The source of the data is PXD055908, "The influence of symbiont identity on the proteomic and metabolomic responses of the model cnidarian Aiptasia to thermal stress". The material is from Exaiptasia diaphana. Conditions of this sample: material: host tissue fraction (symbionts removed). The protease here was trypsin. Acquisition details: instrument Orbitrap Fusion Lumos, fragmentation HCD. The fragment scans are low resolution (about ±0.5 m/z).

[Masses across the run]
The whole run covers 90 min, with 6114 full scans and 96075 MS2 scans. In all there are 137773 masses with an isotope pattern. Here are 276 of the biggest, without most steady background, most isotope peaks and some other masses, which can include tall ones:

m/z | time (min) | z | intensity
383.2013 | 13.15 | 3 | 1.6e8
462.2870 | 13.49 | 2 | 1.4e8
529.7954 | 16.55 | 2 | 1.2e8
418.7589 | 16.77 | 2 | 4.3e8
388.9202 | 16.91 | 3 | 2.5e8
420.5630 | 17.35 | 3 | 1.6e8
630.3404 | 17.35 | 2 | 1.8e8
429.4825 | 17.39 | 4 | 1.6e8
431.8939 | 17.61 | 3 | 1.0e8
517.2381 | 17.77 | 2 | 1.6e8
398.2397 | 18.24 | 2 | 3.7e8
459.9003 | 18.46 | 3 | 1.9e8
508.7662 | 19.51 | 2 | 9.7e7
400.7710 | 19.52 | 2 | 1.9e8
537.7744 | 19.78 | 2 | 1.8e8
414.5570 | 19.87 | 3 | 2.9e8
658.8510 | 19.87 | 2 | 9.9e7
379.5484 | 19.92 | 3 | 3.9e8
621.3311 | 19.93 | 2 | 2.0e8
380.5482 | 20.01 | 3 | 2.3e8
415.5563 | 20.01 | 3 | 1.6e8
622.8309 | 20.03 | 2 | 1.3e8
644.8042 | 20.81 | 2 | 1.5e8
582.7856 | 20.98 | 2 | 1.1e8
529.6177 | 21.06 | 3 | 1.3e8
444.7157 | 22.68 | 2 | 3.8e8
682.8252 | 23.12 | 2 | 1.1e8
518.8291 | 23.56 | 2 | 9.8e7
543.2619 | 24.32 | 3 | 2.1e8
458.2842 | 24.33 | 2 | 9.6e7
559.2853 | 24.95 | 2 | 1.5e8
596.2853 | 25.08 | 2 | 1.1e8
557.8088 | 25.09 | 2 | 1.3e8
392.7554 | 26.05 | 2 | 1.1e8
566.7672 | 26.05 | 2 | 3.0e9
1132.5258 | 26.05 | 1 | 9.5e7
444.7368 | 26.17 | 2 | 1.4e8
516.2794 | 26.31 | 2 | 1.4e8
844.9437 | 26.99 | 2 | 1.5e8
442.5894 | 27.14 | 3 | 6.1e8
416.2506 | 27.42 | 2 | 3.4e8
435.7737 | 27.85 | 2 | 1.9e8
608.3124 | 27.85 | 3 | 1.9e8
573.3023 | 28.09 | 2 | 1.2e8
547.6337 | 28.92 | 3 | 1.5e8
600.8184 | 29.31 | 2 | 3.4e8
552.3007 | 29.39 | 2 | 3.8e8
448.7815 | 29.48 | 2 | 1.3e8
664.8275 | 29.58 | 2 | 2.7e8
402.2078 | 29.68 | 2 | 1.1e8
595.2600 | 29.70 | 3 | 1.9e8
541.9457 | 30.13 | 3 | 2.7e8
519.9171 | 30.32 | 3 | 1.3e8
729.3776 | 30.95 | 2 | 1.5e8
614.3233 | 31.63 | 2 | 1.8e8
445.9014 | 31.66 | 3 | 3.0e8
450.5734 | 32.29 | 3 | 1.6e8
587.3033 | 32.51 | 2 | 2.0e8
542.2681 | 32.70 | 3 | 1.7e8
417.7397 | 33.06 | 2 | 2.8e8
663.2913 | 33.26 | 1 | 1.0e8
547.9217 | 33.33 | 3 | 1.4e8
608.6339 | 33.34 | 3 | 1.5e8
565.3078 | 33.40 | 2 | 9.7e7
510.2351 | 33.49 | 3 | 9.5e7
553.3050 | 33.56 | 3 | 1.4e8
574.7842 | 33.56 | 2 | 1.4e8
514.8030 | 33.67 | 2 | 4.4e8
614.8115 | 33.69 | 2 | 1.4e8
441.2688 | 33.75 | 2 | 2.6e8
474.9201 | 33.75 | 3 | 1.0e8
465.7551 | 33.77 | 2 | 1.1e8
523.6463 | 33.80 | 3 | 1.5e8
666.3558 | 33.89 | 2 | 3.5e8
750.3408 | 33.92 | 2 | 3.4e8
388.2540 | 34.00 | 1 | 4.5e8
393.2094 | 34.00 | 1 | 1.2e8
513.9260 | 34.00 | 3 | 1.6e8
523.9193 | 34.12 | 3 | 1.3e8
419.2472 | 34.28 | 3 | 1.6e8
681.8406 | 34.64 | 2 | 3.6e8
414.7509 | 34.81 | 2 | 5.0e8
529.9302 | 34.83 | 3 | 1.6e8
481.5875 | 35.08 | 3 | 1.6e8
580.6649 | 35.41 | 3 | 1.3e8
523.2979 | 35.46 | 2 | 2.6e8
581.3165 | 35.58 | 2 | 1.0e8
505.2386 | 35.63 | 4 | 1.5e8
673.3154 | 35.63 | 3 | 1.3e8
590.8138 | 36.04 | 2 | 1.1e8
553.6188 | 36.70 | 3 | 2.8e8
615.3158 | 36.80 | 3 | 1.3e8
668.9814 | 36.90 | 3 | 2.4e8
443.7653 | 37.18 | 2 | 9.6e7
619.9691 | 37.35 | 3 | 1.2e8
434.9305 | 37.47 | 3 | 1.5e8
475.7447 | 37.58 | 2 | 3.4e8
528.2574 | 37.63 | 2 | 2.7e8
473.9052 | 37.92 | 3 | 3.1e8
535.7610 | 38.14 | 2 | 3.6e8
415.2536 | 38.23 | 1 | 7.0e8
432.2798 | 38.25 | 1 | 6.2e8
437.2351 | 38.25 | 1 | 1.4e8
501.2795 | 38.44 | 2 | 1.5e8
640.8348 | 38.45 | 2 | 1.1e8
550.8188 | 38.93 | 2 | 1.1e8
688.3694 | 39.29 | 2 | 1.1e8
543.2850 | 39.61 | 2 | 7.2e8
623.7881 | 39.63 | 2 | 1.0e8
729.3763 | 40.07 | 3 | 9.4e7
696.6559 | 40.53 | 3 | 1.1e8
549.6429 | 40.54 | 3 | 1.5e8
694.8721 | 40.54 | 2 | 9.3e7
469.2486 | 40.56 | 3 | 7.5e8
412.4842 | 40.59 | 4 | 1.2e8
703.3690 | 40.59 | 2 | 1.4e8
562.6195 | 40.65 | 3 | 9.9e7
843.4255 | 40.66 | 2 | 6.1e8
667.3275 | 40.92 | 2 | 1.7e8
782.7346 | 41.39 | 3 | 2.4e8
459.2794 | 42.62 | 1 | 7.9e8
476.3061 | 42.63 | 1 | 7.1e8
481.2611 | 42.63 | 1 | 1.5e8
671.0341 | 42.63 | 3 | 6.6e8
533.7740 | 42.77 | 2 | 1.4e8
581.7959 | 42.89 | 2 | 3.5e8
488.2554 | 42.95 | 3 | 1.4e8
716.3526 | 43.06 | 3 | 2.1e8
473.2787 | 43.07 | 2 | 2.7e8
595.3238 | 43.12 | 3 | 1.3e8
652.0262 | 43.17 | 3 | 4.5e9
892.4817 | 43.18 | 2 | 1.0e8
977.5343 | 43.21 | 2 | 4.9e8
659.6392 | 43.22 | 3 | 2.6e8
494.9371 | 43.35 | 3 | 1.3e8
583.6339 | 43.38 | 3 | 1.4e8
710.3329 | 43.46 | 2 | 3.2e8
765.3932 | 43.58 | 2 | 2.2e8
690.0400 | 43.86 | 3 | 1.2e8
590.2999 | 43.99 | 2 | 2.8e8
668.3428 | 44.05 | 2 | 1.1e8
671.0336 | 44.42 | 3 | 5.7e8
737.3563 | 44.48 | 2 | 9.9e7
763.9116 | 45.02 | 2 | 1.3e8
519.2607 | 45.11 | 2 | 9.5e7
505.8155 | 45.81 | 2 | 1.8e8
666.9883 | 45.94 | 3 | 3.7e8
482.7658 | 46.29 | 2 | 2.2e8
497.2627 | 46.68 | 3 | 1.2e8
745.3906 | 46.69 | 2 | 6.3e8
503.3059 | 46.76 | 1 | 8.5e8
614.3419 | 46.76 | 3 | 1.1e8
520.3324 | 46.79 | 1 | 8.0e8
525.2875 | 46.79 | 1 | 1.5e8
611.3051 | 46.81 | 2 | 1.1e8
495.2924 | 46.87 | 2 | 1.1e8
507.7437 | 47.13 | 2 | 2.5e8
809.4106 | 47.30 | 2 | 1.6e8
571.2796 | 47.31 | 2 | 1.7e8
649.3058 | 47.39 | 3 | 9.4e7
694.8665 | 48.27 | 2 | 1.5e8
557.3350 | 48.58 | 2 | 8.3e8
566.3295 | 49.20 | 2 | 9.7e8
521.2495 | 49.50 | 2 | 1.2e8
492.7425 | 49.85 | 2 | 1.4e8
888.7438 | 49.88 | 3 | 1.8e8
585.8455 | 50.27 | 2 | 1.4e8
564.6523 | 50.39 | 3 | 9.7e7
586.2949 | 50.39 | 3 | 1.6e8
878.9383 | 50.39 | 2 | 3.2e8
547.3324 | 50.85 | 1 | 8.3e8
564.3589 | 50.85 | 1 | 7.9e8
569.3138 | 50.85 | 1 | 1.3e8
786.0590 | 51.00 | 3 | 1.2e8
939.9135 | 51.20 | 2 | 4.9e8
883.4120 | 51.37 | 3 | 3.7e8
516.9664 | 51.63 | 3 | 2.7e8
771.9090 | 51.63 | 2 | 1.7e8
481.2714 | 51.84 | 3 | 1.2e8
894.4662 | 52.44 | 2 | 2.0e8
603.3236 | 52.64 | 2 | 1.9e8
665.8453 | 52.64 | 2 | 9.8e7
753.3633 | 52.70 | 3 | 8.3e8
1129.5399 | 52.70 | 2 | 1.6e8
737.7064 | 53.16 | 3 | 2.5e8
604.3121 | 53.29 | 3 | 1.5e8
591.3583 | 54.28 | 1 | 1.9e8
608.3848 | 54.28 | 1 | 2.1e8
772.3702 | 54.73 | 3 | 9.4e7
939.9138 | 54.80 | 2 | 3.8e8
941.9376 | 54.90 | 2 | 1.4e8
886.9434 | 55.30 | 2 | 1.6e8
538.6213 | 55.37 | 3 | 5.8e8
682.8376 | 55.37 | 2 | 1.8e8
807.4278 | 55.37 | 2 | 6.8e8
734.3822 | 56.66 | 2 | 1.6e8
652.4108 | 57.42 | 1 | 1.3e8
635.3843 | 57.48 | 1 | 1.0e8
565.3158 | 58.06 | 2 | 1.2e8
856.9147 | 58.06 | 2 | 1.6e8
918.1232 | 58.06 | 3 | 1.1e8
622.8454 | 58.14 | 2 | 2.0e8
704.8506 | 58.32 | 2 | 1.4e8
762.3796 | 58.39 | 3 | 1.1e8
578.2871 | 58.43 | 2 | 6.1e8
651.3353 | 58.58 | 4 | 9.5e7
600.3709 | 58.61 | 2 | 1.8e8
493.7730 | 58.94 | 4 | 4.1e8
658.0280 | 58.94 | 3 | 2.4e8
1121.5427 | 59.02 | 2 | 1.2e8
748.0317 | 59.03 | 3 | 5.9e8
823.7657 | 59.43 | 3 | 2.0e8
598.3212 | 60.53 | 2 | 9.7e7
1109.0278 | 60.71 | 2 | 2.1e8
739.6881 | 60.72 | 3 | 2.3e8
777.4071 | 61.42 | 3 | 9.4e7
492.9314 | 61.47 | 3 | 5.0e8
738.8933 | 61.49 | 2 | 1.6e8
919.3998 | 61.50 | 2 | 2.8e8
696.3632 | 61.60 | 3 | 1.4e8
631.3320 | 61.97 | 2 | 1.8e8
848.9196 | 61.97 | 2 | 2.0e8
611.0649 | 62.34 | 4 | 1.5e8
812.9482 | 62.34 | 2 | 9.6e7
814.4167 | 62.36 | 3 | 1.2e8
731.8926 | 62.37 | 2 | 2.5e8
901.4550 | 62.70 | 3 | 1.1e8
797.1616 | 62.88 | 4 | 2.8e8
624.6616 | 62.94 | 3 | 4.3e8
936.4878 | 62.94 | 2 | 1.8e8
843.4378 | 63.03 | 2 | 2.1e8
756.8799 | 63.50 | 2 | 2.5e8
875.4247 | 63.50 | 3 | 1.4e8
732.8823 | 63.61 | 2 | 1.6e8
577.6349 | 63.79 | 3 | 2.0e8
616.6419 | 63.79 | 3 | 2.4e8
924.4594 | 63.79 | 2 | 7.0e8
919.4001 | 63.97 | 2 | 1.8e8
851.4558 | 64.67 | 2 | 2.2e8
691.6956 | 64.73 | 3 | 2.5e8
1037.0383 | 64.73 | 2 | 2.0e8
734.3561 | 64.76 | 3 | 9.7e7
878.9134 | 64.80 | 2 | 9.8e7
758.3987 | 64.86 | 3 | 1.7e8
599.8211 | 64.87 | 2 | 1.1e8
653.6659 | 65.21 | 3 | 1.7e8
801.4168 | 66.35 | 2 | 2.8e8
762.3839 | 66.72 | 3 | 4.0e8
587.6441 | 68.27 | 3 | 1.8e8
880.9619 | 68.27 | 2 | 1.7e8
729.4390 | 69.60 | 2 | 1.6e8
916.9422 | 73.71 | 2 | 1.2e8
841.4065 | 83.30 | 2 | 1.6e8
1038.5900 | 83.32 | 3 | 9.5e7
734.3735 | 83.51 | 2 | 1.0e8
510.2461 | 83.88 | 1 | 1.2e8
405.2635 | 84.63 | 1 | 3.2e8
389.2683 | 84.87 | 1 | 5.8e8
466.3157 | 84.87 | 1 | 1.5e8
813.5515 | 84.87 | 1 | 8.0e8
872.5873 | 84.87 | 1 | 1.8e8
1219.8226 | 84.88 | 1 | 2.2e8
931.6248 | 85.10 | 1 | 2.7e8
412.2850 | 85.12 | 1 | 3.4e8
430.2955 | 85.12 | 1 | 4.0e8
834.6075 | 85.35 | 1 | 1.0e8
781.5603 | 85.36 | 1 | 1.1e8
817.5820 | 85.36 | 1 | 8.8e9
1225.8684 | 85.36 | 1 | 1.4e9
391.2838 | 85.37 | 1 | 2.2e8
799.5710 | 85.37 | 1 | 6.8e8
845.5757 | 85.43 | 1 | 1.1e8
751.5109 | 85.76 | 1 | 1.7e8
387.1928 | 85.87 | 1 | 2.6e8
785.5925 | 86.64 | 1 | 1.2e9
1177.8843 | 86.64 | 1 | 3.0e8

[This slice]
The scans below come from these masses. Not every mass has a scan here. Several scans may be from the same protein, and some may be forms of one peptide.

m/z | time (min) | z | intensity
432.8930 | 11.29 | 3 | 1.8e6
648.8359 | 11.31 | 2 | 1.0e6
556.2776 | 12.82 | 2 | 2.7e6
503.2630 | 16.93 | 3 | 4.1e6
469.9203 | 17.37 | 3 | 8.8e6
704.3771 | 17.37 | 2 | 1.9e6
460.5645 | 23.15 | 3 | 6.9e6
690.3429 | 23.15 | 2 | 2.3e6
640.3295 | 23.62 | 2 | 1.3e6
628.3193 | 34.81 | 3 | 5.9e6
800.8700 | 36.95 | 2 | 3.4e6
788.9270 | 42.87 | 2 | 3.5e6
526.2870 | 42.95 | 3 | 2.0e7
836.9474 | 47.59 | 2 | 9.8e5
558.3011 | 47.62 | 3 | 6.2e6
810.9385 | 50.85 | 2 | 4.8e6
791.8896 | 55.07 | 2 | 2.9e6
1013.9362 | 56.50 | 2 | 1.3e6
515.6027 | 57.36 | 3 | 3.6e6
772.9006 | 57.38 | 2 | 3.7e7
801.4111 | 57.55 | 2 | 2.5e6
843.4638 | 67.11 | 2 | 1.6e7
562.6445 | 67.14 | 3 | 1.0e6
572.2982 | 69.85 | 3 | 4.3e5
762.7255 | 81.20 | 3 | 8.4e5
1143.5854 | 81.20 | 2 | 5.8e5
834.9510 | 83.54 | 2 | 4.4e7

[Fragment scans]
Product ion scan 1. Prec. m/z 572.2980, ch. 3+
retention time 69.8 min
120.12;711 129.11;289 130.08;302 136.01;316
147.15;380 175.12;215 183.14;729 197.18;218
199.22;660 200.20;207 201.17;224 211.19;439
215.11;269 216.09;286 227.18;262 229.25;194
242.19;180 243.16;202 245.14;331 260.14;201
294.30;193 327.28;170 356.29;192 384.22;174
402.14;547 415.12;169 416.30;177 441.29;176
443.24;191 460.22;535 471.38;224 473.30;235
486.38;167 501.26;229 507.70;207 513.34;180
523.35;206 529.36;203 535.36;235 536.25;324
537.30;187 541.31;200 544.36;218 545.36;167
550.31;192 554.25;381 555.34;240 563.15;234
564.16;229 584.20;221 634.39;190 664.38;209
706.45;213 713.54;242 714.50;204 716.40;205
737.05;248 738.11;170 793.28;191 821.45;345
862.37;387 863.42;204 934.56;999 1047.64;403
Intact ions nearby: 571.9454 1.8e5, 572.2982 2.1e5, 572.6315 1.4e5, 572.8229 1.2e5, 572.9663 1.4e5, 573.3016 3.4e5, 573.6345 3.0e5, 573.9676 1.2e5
Candidate: GHSFGDTAILKRC[Carbamidomethyl]PR [40%]; SQLSPMEDNISPLKR [20%]
The evidence is split between these peptides.
Peak assignments for the leading candidate: 120.12 [imm. F], 175.12 [y1], 215.11 [b4²⁺], 415.12 [y3-NH3 or y6²⁺], 486.38 [b5], 507.70 [y8²⁺ or y13³⁺], 713.54 [b13-H2O²⁺], 716.40 [y5]

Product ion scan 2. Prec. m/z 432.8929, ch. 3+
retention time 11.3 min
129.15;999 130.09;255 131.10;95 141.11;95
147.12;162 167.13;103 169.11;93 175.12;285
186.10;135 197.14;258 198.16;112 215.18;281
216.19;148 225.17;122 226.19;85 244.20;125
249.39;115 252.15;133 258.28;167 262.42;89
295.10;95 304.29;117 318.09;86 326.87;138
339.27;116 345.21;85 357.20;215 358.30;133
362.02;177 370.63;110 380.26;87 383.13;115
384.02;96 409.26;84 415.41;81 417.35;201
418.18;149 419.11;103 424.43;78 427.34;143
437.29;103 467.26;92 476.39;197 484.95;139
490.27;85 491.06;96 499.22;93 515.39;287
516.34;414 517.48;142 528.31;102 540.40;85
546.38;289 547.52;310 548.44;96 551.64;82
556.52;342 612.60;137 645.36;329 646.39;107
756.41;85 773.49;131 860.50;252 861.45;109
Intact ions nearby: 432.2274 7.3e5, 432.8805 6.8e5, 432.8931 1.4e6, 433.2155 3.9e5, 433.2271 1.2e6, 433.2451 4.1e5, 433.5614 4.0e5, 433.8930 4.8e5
Candidate: GKGGHSQVELER [99%]
Peak assignments: 169.11 [b2-NH3], 175.12 [y1], 186.10 [b2], 215.18 [a3], 225.17 [b3-H2O], 304.29 [y2], 326.87 [b7²⁺], 409.26 [a5], 417.35 [y3], 437.29 [b5], 499.22 [y8²⁺], 546.38 [y4], 547.52 [y10-H2O²⁺], 556.52 [y10²⁺], 645.36 [y5], 646.39 [y5 13C], 773.49 [y6], 860.50 [y7], 861.45 [y7 13C]

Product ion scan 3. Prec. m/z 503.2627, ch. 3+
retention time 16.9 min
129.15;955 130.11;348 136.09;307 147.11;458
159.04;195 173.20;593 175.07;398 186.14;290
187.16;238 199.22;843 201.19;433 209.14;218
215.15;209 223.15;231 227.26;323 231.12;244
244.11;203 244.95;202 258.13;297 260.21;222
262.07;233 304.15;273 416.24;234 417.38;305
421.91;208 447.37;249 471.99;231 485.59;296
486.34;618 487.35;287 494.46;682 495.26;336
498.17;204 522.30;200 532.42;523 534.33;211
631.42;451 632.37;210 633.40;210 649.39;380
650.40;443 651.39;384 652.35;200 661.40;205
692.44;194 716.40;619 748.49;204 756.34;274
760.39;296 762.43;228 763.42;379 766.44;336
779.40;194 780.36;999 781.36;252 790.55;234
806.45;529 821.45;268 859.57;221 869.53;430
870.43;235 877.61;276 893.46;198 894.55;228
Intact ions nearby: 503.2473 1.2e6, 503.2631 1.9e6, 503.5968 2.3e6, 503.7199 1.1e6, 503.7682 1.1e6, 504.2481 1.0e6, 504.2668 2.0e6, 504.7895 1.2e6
Candidate: KEEYVVEVDGGKR [95%]
Peak assignments: 136.09 [imm. Y], 175.07 [y1], 258.13 [b2], 417.38 [y4], 532.42 [y5], 631.42 [y6], 649.39 [b5], 748.49 [b6], 760.39 [y7], 859.57 [y8], 877.61 [b7]

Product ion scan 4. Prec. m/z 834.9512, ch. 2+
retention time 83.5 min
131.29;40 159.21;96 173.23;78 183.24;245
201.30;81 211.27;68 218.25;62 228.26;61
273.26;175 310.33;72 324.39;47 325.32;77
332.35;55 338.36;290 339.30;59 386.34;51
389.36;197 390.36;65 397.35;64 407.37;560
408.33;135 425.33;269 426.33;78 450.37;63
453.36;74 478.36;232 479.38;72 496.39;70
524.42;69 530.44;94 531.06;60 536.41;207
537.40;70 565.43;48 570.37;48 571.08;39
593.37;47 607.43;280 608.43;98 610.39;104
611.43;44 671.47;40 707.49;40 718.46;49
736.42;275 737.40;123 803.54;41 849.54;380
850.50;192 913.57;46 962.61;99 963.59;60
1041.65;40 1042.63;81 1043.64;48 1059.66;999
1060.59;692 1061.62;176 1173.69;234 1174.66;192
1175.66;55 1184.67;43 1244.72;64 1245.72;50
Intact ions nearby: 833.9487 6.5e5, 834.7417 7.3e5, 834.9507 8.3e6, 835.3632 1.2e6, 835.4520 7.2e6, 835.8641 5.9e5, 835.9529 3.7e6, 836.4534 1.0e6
Candidate: [Gln->pyro-Glu]-QLLSANPILEAFGNAK [99%]
Peak assignments: 201.30 [y2-NH3], 218.25 [y2], 310.33 [a3], 332.35 [y3], 338.36 [b3], 389.36 [y4], 390.36 [y4 13C], 397.35 [a4], 407.37 [b4-H2O], 425.33 [b4], 426.33 [b4 13C], 478.36 [b5-H2O], 496.39 [b5], 530.44 [y10²⁺], 536.41 [y5], 537.40 [y5 13C], 593.37 [b6-NH3], 607.43 [y6], 608.43 [y6 13C], 610.39 [b6], 611.43 [b6 13C], 707.49 [b7], 718.46 [y7-H2O], 736.42 [y7], 737.40 [y7 13C], 803.54 [b8-NH3], 849.54 [y8], 850.50 [y8 13C], 962.61 [y9], 963.59 [y9 13C], 1041.65 [y10-H2O], 1042.63 [y10-NH3], 1043.64 [y10-NH3 13C], 1059.66 [y10], 1060.59 [y10 13C], 1173.69 [y11], 1174.66 [y11 13C], 1244.72 [y12], 1245.72 [y12 13C]

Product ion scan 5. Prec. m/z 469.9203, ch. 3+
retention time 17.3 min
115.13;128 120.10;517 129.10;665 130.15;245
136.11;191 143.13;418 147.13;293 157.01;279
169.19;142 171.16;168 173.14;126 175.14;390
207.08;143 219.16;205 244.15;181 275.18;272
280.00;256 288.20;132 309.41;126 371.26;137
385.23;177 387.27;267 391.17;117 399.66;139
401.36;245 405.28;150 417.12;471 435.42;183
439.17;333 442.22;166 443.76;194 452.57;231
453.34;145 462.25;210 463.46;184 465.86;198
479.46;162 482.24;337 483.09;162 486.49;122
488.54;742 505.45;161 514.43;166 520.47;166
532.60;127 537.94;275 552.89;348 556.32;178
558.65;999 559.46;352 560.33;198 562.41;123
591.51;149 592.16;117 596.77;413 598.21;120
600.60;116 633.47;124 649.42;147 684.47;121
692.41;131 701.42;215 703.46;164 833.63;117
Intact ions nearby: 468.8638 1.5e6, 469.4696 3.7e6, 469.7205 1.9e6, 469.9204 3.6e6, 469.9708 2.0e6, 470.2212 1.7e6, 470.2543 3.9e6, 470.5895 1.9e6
Candidate: EGFVAASIKDDKK [99%]
Peak assignments: 120.10 [imm. F], 129.10 [y1-H2O], 147.13 [y1], 275.18 [y2], 288.20 [b6²⁺], 417.12 [y7²⁺], 452.57 [b9²⁺ or y8²⁺], 488.54 [y9²⁺], 505.45 [y4], 537.94 [y10²⁺], 633.47 [y5], 833.63 [y7]

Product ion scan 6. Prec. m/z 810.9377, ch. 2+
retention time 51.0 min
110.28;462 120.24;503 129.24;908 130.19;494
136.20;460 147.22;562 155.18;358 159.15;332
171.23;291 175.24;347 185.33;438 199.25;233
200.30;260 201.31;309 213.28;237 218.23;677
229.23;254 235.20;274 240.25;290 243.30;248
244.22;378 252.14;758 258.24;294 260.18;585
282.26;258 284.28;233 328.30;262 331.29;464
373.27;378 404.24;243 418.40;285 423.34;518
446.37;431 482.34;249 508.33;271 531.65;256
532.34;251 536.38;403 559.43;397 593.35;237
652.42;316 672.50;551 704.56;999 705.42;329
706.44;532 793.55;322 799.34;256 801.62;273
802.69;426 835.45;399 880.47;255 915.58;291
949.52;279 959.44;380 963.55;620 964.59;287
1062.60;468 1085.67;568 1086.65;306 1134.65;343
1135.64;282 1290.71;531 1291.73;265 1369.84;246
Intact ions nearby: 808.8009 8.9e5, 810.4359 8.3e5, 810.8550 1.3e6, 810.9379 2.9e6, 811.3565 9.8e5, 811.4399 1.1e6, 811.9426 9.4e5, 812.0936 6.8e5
Candidate: VC[Carbamidomethyl]LINASTTGTEILK with an M+1 precursor [45%]; DLRYC[Carbamidomethyl]IQILDALK [25%]
The evidence is split between these peptides.
Peak assignments for the leading candidate: 129.24 [y1-H2O], 147.22 [y1], 243.30 [y2-NH3], 260.18 [b2 or y2], 373.27 [b3 or y3], 801.62 [parent-H2O²⁺], 949.52 [y9], 1134.65 [y11], 1135.64 [y11 13C]

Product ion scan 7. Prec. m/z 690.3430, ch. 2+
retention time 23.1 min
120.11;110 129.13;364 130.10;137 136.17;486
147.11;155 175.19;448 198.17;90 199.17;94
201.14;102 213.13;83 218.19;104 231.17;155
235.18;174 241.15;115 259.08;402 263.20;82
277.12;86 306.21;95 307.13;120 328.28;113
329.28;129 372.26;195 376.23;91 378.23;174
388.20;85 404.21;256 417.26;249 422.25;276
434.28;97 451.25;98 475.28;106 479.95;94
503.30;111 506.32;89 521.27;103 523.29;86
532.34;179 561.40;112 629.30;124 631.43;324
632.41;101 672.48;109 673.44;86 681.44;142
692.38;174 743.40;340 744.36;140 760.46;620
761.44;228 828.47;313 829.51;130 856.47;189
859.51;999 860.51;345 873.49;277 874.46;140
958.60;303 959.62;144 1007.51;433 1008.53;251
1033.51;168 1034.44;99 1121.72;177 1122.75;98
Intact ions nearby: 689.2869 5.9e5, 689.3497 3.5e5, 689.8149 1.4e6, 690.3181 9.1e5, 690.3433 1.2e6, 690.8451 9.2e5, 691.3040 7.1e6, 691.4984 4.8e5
Relative to scan 3, the neutral mass is about 128.09 Da lighter. Shared peaks include scan 3's y1, y4, y5, y6, y7 and y8. Moved by the same mass: scan 3's b5 to 521.27 (b4 here).
Candidate: EEYVVEVDGGKR [99%]
Peak assignments: 136.17 [imm. Y], 175.19 [y1], 231.17 [a2], 241.15 [b2-H2O], 259.08 [b2], 404.21 [b3-H2O], 417.26 [y4], 422.25 [b3], 479.95 [y9²⁺], 503.30 [b4-H2O], 521.27 [b4], 532.34 [y5], 561.40 [y10²⁺], 631.43 [y6], 632.41 [y6 13C], 681.44 [parent-H2O²⁺], 743.40 [y7-NH3], 744.36 [y7-NH3 13C], 760.46 [y7], 761.44 [y7 13C], 859.51 [y8], 860.51 [y8 13C], 958.60 [y9], 959.62 [y9 13C], 1121.72 [y10], 1122.75 [y10 13C]

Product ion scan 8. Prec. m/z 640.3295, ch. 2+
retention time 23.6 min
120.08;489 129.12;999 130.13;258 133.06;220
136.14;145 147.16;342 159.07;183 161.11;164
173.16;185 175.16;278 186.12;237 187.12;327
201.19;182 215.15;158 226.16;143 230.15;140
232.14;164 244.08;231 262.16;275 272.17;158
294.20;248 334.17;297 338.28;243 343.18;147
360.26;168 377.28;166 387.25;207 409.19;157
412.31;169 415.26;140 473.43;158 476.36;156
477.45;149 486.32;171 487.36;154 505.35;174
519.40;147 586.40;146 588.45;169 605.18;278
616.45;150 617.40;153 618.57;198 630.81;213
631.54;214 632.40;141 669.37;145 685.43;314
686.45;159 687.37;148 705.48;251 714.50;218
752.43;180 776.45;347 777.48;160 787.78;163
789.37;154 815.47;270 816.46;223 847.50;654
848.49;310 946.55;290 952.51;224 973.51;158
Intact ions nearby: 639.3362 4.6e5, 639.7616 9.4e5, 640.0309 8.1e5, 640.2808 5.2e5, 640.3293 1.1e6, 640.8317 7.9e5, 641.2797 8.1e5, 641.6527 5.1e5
Relative to scan 5, the neutral mass is about 128.09 Da lighter. Shared peaks include scan 5's y1. Shifted by that mass: scan 5's y4 to 377.28 (y3 here), y5 to 505.35 (y4 here), y7 to 705.48 (y6 here).
Candidate: EGFVAASIKDDK [99%]
Peak assignments: 120.08 [imm. F], 129.12 [y1-H2O], 147.16 [y1], 159.07 [a2], 187.12 [b2], 262.16 [y2], 334.17 [b3], 377.28 [y3], 415.26 [b4-H2O], 476.36 [a5], 486.32 [b5-H2O], 505.35 [y4], 631.54 [parent-H2O²⁺], 705.48 [y6], 776.45 [y7], 777.48 [y7 13C], 847.50 [y8], 848.49 [y8 13C], 946.55 [y9]

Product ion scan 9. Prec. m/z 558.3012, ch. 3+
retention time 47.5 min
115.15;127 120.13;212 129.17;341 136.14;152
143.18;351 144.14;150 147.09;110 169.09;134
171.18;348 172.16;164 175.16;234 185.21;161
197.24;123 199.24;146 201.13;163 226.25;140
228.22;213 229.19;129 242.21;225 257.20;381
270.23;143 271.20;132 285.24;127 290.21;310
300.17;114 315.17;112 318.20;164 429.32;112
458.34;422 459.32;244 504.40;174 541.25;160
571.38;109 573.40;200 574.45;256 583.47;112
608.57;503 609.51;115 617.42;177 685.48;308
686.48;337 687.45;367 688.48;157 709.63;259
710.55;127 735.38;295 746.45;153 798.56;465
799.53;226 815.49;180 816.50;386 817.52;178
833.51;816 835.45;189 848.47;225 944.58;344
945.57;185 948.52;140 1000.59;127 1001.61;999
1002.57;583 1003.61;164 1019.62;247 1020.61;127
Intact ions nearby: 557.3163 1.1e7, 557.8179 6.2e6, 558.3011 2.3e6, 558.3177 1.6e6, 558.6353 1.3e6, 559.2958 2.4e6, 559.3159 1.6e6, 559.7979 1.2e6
Candidate: AAISDPVALAEWSSKK [99%]
Peak assignments: 115.15 [a2], 129.17 [y1-H2O], 143.18 [b2], 147.09 [y1], 228.22 [a3], 257.20 [y2-H2O], 458.34 [b5], 608.57 [y11²⁺], 617.42 [y5-H2O], 709.63 [y13²⁺], 746.45 [y6-H2O], 835.45 [y7], 948.52 [y8], 1019.62 [y9], 1020.61 [y9 13C]

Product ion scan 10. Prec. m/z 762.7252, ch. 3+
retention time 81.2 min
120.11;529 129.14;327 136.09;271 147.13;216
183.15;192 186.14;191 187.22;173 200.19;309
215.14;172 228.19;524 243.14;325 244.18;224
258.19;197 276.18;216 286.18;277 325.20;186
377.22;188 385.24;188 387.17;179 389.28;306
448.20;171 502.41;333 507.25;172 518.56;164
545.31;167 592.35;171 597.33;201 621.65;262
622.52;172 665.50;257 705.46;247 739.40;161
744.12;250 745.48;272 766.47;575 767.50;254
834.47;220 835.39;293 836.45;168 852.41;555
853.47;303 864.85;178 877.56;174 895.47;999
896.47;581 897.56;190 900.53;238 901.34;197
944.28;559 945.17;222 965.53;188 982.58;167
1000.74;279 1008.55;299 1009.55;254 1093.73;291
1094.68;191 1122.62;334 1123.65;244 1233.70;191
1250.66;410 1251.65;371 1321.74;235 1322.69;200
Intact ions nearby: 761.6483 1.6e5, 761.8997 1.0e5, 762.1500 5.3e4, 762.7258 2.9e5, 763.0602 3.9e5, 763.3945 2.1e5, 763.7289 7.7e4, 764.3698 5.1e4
Candidate: INFDASGFIAGANIETYLLEK [99%]
Peak assignments: 120.11 [imm. F], 129.14 [y1-H2O], 136.09 [imm. Y], 147.13 [y1], 200.19 [a2], 228.19 [b2], 258.19 [y2-H2O], 276.18 [y2], 389.28 [y3], 502.41 [y4], 597.33 [y10²⁺], 665.50 [y5], 705.46 [b7], 766.47 [y6], 767.50 [y6 13C], 834.47 [b8-H2O], 835.39 [b8-NH3], 836.45 [b8-NH3 13C], 852.41 [b8], 853.47 [b8 13C], 877.56 [y7-H2O], 895.47 [y7], 896.47 [y7 13C], 965.53 [b9], 1008.55 [y8], 1122.62 [y9], 1123.65 [y9 13C], 1233.70 [y11-NH3], 1250.66 [y11], 1251.65 [y11 13C], 1321.74 [y12], 1322.69 [y12 13C]

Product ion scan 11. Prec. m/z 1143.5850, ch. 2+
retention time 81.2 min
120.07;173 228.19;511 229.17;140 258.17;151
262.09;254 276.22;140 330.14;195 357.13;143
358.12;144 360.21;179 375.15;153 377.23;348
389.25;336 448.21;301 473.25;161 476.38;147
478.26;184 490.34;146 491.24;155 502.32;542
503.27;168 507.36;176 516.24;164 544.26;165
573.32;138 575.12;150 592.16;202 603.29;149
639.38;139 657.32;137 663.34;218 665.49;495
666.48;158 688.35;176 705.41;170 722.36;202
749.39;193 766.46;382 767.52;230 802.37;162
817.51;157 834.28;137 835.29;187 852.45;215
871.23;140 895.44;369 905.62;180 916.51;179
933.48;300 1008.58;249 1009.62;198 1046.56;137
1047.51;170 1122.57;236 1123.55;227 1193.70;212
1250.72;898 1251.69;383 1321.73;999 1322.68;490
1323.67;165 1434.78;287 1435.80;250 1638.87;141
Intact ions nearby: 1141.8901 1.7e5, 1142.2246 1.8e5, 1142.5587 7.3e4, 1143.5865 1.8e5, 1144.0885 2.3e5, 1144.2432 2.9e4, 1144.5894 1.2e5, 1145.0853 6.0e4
The same neutral mass as scan 10, in a different charge state and at about the same time. The peaks in common include that scan's y4, y5, y6, y7, y8, y9, y11 and y12.
Candidate: INFDASGFIAGANIETYLLEK [99%]
Peak assignments: 120.07 [imm. F], 228.19 [b2], 258.17 [y2-H2O], 276.22 [y2], 357.13 [b3-H2O], 358.12 [b3-NH3], 375.15 [b3], 389.25 [y3], 473.25 [b4-NH3], 490.34 [b4], 502.32 [y4], 503.27 [y4 13C], 544.26 [b5-NH3], 665.49 [y5], 666.48 [y5 13C], 688.35 [b7-NH3], 705.41 [b7], 749.39 [y6-NH3], 766.46 [y6], 767.52 [y6 13C], 835.29 [b8-NH3], 852.45 [b8], 895.44 [y7], 1008.58 [y8], 1009.62 [y8 13C], 1122.57 [y9], 1193.70 [y10], 1250.72 [y11], 1251.69 [y11 13C], 1321.73 [y12], 1322.68 [y12 13C], 1434.78 [y13], 1435.80 [y13 13C], 1638.87 [y15]

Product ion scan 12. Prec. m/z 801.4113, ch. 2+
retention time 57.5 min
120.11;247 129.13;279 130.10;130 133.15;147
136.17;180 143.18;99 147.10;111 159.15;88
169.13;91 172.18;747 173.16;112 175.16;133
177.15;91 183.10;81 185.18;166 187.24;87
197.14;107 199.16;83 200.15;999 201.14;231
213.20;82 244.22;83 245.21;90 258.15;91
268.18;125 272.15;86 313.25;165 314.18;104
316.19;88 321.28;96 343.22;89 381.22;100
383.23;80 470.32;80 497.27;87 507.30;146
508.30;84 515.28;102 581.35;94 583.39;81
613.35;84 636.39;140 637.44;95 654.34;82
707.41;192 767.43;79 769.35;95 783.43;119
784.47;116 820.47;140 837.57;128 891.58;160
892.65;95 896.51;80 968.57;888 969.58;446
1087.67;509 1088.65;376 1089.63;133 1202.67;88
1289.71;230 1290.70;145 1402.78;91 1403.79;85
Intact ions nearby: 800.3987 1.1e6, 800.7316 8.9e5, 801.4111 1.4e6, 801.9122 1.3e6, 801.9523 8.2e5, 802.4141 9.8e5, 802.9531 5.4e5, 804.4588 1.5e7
Candidate: [Carbamidomethyl]-AAISDPVALAEWSSK [65%]
Peak assignments: 129.13 [b1], 147.10 [y1], 159.15 [imm. W], 172.18 [a2], 200.15 [b2], 313.25 [b3], 321.28 [y3], 383.23 [b4-NH3], 497.27 [b5-H2O], 507.30 [y4], 515.28 [b5], 636.39 [y5], 707.41 [y6], 820.47 [y7], 891.58 [y8], 892.65 [y8 13C], 1087.67 [y10], 1088.65 [y10 13C], 1202.67 [y11], 1289.71 [y12], 1290.70 [y12 13C], 1402.78 [y13], 1403.79 [y13 13C]

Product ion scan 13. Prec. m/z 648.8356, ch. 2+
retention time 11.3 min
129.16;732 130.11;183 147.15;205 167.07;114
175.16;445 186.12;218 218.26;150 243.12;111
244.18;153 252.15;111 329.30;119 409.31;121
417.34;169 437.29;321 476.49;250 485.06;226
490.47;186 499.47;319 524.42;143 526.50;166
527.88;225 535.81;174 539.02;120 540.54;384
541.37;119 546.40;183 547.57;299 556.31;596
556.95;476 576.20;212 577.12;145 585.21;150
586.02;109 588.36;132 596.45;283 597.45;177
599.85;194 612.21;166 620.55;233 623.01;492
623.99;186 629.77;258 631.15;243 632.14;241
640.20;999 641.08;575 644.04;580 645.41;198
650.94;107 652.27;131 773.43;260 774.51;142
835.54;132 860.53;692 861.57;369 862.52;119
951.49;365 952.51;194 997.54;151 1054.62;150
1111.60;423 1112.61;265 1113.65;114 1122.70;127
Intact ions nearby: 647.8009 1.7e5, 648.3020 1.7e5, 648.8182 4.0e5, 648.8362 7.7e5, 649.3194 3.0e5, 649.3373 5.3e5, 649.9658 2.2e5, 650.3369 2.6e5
Same neutral mass as scan 2, at another charge and at about the same time. The peaks in common include that scan's y1, y3, y4, y5, y6, y7, y8²⁺ and y10²⁺.
Candidate: GKGGHSQVELER [99%]
Peak assignments: 175.16 [y1], 186.12 [b2], 243.12 [b3], 409.31 [a5], 417.34 [y3], 437.29 [b5], 499.47 [y8²⁺], 524.42 [b6], 527.88 [y9²⁺], 546.40 [y4], 556.31 [y10²⁺], 620.55 [y11²⁺], 640.20 [parent-H2O²⁺], 645.41 [y5], 652.27 [b7], 773.43 [y6], 774.51 [y6 13C], 860.53 [y7], 861.57 [y7 13C], 997.54 [y8], 1054.62 [y9], 1111.60 [y10], 1112.61 [y10 13C], 1122.70 [b11]

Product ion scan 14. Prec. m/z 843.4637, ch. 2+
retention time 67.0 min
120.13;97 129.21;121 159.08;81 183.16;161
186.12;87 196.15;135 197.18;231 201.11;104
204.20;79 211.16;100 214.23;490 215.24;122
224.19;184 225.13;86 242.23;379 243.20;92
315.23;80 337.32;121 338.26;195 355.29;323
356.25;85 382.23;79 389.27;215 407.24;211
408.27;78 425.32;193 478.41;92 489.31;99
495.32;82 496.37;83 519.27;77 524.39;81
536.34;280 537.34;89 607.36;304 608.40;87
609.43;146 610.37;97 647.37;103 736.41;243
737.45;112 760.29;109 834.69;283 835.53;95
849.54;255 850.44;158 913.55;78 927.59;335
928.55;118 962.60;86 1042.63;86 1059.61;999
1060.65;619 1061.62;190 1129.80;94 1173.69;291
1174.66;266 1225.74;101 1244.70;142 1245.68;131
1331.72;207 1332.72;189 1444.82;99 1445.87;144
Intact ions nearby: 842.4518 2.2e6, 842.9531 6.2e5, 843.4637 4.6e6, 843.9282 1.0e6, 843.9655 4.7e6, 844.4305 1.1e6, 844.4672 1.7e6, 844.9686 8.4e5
Against scan 4, this peptide measures about 17.03 Da heavier. Recurring here: that scan's y5, y6, y7, y8, y9, y10, y11 and y12. Shifted by that mass: that scan's b3 to 355.29.
Candidate: QLLSANPILEAFGNAK [99%]
Peak assignments: 120.13 [imm. F], 129.21 [y1-H2O], 201.11 [y2-NH3], 214.23 [a2], 224.19 [b2-H2O], 242.23 [b2], 315.23 [y3-NH3], 337.32 [b3-H2O], 338.26 [b3-NH3], 355.29 [b3], 356.25 [b3 13C], 389.27 [y4], 425.32 [b4-NH3], 495.32 [b5-H2O], 496.37 [b5-NH3], 519.27 [y5-NH3], 536.34 [y5], 537.34 [y5 13C], 607.36 [y6], 608.40 [y6 13C], 609.43 [b6-H2O], 736.41 [y7], 737.45 [y7 13C], 834.69 [parent-H2O²⁺], 849.54 [y8], 850.44 [y8 13C], 962.60 [y9], 1042.63 [y10-NH3], 1059.61 [y10], 1060.65 [y10 13C], 1173.69 [y11], 1174.66 [y11 13C], 1244.70 [y12], 1245.68 [y12 13C], 1331.72 [y13], 1332.72 [y13 13C], 1444.82 [y14]

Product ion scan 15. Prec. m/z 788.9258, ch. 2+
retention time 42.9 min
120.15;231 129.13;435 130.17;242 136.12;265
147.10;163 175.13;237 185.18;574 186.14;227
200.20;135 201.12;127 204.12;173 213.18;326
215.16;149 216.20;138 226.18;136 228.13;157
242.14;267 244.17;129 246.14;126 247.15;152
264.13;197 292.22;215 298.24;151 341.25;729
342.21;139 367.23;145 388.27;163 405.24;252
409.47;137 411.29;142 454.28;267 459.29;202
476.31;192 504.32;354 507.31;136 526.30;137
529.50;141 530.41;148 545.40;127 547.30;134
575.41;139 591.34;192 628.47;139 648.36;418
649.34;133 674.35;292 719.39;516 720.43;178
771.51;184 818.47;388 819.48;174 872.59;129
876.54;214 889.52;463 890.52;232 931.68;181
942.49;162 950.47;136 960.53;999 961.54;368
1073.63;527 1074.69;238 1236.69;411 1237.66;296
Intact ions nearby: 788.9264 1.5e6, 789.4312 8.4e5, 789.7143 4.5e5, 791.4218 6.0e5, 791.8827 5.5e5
Candidate: VIQYLAAVAGHSYGK [99%]
Peak assignments: 129.13 [y1-H2O], 136.12 [imm. Y], 147.10 [y1], 185.18 [a2], 204.12 [y2], 213.18 [b2], 341.25 [b3], 367.23 [y3], 454.28 [y4], 476.31 [a4], 504.32 [b4], 591.34 [y5], 648.36 [y6], 649.34 [y6 13C], 719.39 [y7], 720.43 [y7 13C], 818.47 [y8], 819.48 [y8 13C], 889.52 [y9], 890.52 [y9 13C], 942.49 [y10-H2O], 960.53 [y10], 961.54 [y10 13C], 1073.63 [y11], 1074.69 [y11 13C], 1236.69 [y12], 1237.66 [y12 13C]

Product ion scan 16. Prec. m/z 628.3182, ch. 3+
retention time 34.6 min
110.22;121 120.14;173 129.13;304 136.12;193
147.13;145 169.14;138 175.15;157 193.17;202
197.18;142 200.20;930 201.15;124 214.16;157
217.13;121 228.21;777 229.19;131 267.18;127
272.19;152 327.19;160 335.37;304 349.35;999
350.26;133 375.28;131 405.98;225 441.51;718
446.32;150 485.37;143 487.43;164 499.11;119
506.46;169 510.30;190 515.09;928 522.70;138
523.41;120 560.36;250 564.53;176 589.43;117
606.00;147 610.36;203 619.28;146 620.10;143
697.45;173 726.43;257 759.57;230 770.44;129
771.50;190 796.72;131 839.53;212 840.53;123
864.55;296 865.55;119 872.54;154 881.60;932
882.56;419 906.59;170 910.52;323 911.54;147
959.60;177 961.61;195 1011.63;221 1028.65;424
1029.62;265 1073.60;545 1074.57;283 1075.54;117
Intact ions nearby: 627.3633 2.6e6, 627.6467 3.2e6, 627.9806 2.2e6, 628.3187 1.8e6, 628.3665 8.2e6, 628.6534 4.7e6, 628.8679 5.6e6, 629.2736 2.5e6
Candidate: HEVPPHIYAITDTAYR [99%]
Peak assignments: 110.22 [imm. H], 136.12 [imm. Y], 175.15 [y1], 267.18 [b2], 349.35 [b6²⁺], 405.98 [b7²⁺], 487.43 [b8²⁺], 510.30 [y4], 560.36 [b5], 697.45 [b6], 726.43 [y6], 759.57 [y13²⁺], 839.53 [y7], 840.53 [y7 13C], 910.52 [y8], 911.54 [y8 13C], 1073.60 [y9], 1074.57 [y9 13C]

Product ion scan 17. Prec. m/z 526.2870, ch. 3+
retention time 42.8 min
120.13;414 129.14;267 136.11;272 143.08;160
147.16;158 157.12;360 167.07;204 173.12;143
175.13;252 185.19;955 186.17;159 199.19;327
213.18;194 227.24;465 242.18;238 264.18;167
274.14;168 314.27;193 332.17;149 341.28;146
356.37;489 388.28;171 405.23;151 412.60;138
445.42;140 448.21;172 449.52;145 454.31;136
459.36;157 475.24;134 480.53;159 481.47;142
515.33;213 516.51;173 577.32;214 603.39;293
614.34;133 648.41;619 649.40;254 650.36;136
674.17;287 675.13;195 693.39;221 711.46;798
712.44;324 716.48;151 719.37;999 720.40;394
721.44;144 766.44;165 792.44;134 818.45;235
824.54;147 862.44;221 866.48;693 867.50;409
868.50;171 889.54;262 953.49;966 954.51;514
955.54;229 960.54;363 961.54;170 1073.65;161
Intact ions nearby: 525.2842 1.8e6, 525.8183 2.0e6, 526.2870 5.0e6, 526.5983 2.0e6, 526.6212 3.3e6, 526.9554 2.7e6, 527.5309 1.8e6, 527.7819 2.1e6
Same neutral mass as scan 15, at another charge and at about the same time. Shared peaks include that scan's y1, y4, y6, y7, y8, y9, y10 and y11.
Candidate: VIQYLAAVAGHSYGK [99%]
Peak assignments: 129.14 [y1-H2O], 136.11 [imm. Y], 147.16 [y1], 185.19 [a2], 213.18 [b2], 341.28 [b3], 445.42 [y9²⁺], 454.31 [y4], 648.41 [y6], 649.40 [y6 13C], 719.37 [y7], 720.40 [y7 13C], 818.45 [y8], 889.54 [y9], 960.54 [y10], 961.54 [y10 13C], 1073.65 [y11]

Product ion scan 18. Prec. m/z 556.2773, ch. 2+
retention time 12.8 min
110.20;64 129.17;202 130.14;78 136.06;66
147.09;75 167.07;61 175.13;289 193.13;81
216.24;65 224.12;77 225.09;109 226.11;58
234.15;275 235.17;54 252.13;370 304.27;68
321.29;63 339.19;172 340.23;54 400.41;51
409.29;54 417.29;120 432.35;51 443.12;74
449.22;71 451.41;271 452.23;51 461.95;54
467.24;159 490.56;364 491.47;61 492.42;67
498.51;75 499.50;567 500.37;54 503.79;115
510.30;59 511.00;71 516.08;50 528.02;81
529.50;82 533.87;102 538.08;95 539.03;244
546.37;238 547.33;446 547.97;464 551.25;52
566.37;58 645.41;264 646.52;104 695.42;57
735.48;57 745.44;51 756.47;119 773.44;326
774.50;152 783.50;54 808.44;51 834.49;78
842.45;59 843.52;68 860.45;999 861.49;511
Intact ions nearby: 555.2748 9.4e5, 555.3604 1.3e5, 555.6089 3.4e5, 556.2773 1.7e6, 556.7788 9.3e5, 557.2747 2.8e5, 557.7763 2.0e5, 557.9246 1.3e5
Against scan 13, the neutral mass is about 185.12 Da lighter. The peaks in common include scan 13's y1, y3, y4, y5, y6, y7, y8²⁺ and y9²⁺. Shifted by that mass: that scan's b5 to 252.13 (b3 here), b6 to 339.19 (b4 here), b7 to 467.24 (b5 here).
Candidate: GGHSQVELER [99%]
Peak assignments: 110.20 [imm. H], 175.13 [y1], 224.12 [a3], 234.15 [b3-H2O], 252.13 [b3], 304.27 [y2], 321.29 [b4-H2O], 339.19 [b4], 417.29 [y3], 449.22 [b5-H2O], 467.24 [b5], 499.50 [y8²⁺], 528.02 [y9²⁺], 546.37 [y4], 547.33 [parent-H2O²⁺], 566.37 [b6], 645.41 [y5], 646.52 [y5 13C], 695.42 [b7], 756.47 [y6-NH3], 773.44 [y6], 774.50 [y6 13C], 808.44 [b8], 842.45 [y7-H2O], 843.52 [y7-NH3], 860.45 [y7], 861.49 [y7 13C]

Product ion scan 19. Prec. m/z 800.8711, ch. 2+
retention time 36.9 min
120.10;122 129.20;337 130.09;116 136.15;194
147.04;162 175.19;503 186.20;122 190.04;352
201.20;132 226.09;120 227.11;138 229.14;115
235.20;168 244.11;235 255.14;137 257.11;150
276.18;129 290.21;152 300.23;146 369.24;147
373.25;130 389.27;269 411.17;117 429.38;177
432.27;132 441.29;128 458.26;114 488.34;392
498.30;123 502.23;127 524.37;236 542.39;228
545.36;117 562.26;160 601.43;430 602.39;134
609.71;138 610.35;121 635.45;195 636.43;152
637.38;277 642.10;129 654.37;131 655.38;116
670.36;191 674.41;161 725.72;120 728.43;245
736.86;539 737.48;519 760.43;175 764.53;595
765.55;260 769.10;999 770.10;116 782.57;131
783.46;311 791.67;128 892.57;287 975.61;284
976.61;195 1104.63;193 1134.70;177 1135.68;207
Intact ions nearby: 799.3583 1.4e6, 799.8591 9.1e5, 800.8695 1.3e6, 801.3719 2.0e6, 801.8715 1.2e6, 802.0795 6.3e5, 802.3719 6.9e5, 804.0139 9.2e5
Candidate: [Acetyl]-M[Oxidation]ENEM[Oxidation]KYLVVDR [99%]
Peak assignments: 136.15 [imm. Y], 175.19 [y1], 190.04 [b1], 290.21 [y2], 389.27 [y3], 488.34 [y4], 562.26 [b4], 601.43 [y5], 602.39 [y5 13C], 642.10 [y10²⁺], 764.53 [y6], 765.55 [y6 13C], 892.57 [y7]

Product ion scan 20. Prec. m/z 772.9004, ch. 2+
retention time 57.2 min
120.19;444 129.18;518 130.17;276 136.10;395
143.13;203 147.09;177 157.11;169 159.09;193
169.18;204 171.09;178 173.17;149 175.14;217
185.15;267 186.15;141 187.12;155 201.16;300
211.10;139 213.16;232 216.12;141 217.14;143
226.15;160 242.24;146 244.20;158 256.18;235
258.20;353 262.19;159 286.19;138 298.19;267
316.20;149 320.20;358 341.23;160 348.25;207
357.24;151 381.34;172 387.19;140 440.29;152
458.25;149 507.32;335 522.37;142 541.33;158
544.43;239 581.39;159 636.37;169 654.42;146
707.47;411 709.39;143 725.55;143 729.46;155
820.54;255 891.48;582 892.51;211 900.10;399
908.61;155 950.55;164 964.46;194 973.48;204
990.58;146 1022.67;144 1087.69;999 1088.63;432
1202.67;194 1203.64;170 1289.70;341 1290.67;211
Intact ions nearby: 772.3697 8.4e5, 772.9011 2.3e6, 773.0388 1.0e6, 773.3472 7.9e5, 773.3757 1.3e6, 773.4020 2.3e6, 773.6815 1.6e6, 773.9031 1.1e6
Relative to scan 9, this peptide measures about 128.10 Da lighter. Shared peaks include scan 9's b2, b5 and y1. Shifted by that mass, divided by the ion's charge: scan 9's y7 to 707.47 (y6 here), y9 to 891.48 (y8 here), y11²⁺ to 544.43 (y10²⁺ here).
Candidate: AAISDPVALAEWSSK [99%]
Peak assignments: 129.18 [y1-H2O], 143.13 [b2], 147.09 [y1], 159.09 [imm. W], 217.14 [y2-NH3], 256.18 [b3], 440.29 [b5-H2O], 458.25 [b5], 507.32 [y4], 544.43 [y10²⁺], 636.37 [y5], 654.42 [b7], 707.47 [y6], 725.55 [b8], 820.54 [y7 or b9-H2O], 891.48 [y8], 892.51 [y8 13C], 990.58 [y9], 1087.69 [y10], 1088.63 [y10 13C], 1202.67 [y11], 1203.64 [y11 13C], 1289.70 [y12], 1290.67 [y12 13C]

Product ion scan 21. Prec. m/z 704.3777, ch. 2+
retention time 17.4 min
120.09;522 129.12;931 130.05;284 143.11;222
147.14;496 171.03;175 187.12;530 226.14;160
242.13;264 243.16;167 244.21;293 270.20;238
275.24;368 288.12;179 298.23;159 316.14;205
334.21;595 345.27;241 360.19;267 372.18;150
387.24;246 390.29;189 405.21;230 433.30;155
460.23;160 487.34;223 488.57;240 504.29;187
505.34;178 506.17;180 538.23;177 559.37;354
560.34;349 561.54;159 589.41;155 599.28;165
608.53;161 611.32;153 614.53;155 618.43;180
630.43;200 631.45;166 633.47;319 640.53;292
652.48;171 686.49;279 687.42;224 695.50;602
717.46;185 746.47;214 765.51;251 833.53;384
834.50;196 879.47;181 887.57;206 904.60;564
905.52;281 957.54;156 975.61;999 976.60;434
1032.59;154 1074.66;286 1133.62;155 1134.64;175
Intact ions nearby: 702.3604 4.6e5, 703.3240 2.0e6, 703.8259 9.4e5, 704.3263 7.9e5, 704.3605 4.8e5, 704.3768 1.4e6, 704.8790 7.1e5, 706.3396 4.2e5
The same neutral mass as scan 5, in a different charge state and at about the same time. The peaks in common include scan 5's y1, y2, y4, y5, y7 and y9²⁺.
Candidate: EGFVAASIKDDKK [98%]
Peak assignments: 120.09 [imm. F], 129.12 [y1-H2O], 147.14 [y1], 187.12 [b2], 275.24 [y2], 316.14 [b3-H2O], 334.21 [b3], 390.29 [y3], 405.21 [a4], 433.30 [b4], 487.34 [y4-H2O], 488.57 [y9²⁺], 504.29 [b5], 505.34 [y4], 633.47 [y5], 695.50 [parent-H2O²⁺], 746.47 [y6], 833.53 [y7], 834.50 [y7 13C], 887.57 [y8-NH3], 904.60 [y8], 905.52 [y8 13C], 957.54 [y9-H2O], 975.61 [y9], 976.60 [y9 13C], 1074.66 [y10], 1133.62 [b11]

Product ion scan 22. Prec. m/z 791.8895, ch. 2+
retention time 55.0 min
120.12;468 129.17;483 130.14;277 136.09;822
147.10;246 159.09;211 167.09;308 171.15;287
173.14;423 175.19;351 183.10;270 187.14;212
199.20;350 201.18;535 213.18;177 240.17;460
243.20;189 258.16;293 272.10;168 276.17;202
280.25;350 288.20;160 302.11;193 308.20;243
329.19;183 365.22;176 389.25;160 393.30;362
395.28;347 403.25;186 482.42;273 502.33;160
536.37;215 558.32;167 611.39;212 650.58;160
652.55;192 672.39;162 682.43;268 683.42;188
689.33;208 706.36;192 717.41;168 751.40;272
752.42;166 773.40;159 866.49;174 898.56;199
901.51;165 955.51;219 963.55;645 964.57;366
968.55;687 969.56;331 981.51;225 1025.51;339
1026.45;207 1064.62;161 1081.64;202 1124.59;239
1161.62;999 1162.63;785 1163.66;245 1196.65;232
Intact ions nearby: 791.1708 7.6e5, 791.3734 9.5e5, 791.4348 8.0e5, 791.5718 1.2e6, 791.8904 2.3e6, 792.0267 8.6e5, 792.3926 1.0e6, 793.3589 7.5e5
Candidate: VTGEDIGNNFFLEK [99%]
Peak assignments: 120.12 [imm. F], 129.17 [y1-H2O], 147.10 [y1], 173.14 [a2], 183.10 [b2-H2O], 201.18 [b2], 240.17 [b3-H2O], 258.16 [b3], 276.17 [y2], 389.25 [y3], 502.33 [b5], 536.37 [y4], 672.39 [b7], 968.55 [y8], 969.56 [y8 13C], 1064.62 [y9-NH3], 1081.64 [y9], 1196.65 [y10]

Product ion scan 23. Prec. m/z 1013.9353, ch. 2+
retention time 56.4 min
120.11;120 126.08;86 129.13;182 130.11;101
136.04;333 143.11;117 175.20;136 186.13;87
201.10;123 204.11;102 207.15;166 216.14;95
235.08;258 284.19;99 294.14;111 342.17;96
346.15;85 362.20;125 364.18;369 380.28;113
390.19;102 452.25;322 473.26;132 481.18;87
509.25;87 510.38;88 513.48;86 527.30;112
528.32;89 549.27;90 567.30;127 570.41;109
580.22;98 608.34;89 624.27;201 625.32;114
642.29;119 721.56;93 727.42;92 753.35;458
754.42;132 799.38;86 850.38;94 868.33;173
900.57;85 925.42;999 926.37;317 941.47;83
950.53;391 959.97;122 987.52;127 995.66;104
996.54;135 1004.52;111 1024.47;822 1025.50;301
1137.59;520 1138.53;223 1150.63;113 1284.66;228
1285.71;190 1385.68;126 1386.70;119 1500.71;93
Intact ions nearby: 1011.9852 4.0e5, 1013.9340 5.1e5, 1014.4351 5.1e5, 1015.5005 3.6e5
Candidate: YAEYDTFIVGDEGDNYR [99%]
Peak assignments: 120.11 [imm. F], 175.20 [y1], 207.15 [a2], 235.08 [b2], 346.15 [b3-H2O], 364.18 [b3], 452.25 [y3], 509.25 [b4-H2O], 527.30 [b4], 549.27 [y4-H2O], 567.30 [y4], 624.27 [y5 or b5-H2O], 642.29 [b5], 753.35 [y6], 754.42 [y6 13C], 850.38 [y7-H2O], 868.33 [y7], 925.42 [y8], 926.37 [y8 13C], 1024.47 [y9], 1025.50 [y9 13C], 1137.59 [y10], 1138.53 [y10 13C], 1284.66 [y11], 1285.71 [y11 13C], 1385.68 [y12], 1386.70 [y12 13C], 1500.71 [y13]

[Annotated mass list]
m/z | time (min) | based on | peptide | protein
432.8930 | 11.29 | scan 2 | GKGGHSQVELER | Uncharacterized protein (A0A913XA20)
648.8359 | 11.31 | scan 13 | GKGGHSQVELER | Uncharacterized protein (A0A913XA20)
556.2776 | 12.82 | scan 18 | GGHSQVELER | Uncharacterized protein (A0A913XA20)
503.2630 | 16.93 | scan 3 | KEEYVVEVDGGKR | Uncharacterized protein (A0A913XA20)
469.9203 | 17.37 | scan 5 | EGFVAASIKDDKK | Uncharacterized protein (A0A913XA20)
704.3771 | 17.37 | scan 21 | EGFVAASIKDDKK | Uncharacterized protein (A0A913XA20)
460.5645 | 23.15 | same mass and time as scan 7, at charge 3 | EEYVVEVDGGKR | Uncharacterized protein (A0A913XA20)
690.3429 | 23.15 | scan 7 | EEYVVEVDGGKR | Uncharacterized protein (A0A913XA20)
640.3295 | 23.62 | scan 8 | EGFVAASIKDDK | Uncharacterized protein (A0A913XA20)
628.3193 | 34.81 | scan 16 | HEVPPHIYAITDTAYR | Uncharacterized protein (A0A913XA20)
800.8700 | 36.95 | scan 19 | [Acetyl]-M[Oxidation]ENEM[Oxidation]KYLVVDR | Uncharacterized protein (A0A913XA20)
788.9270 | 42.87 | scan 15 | VIQYLAAVAGHSYGK | Uncharacterized protein (A0A913XA20)
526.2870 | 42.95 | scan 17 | VIQYLAAVAGHSYGK | Uncharacterized protein (A0A913XA20)
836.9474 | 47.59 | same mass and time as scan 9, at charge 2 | AAISDPVALAEWSSKK | Uncharacterized protein (A0A913XA20)
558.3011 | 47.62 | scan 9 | AAISDPVALAEWSSKK | Uncharacterized protein (A0A913XA20)
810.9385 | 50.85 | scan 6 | VC[Carbamidomethyl]LINASTTGTEILK with an M+1 precursor (only a guess) | NEDD8-activating enzyme E1 regulatory subunit (A0A913YAC5), if the peptide is right
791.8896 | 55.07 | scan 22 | VTGEDIGNNFFLEK | NEDD8-activating enzyme E1 regulatory subunit (A0A913YAC5)
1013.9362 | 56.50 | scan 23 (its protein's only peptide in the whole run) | YAEYDTFIVGDEGDNYR | Fibrinogen C-terminal domain-containing protein (A0A913XQX5) (rests on one peptide)
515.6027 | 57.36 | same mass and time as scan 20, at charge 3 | AAISDPVALAEWSSK | Uncharacterized protein (A0A913XA20)
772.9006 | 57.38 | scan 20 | AAISDPVALAEWSSK | Uncharacterized protein (A0A913XA20)
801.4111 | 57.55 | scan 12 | [Carbamidomethyl]-AAISDPVALAEWSSK (uncertain) | Uncharacterized protein (A0A913XA20), if the peptide is right
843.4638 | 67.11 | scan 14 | QLLSANPILEAFGNAK | Uncharacterized protein (A0A913XA20)
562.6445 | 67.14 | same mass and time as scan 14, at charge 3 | QLLSANPILEAFGNAK | Uncharacterized protein (A0A913XA20)
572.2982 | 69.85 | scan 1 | GHSFGDTAILKRC[Carbamidomethyl]PR (only a guess) | Cyclic nucleotide-binding domain-containing protein (A0A913XBY4), if the peptide is right
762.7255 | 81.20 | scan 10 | INFDASGFIAGANIETYLLEK | Uncharacterized protein (A0A913XA20)
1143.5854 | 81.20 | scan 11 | INFDASGFIAGANIETYLLEK | Uncharacterized protein (A0A913XA20)
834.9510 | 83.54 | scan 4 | [Gln->pyro-Glu]-QLLSANPILEAFGNAK | Uncharacterized protein (A0A913XA20)

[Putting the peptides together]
- Scans 2, 3, 4, 5, 7, 8, 9, 10, 11, 13, 14, 15, 16, 17, 18, 19, 20 and 21: 13 peptides of Uncharacterized protein (A0A913XA20). These scans cover residues 1-28, 37-61, 141-156, 184-198, 209-236 and 252-272 of its 1966 residues. Scan 12 may belong here too.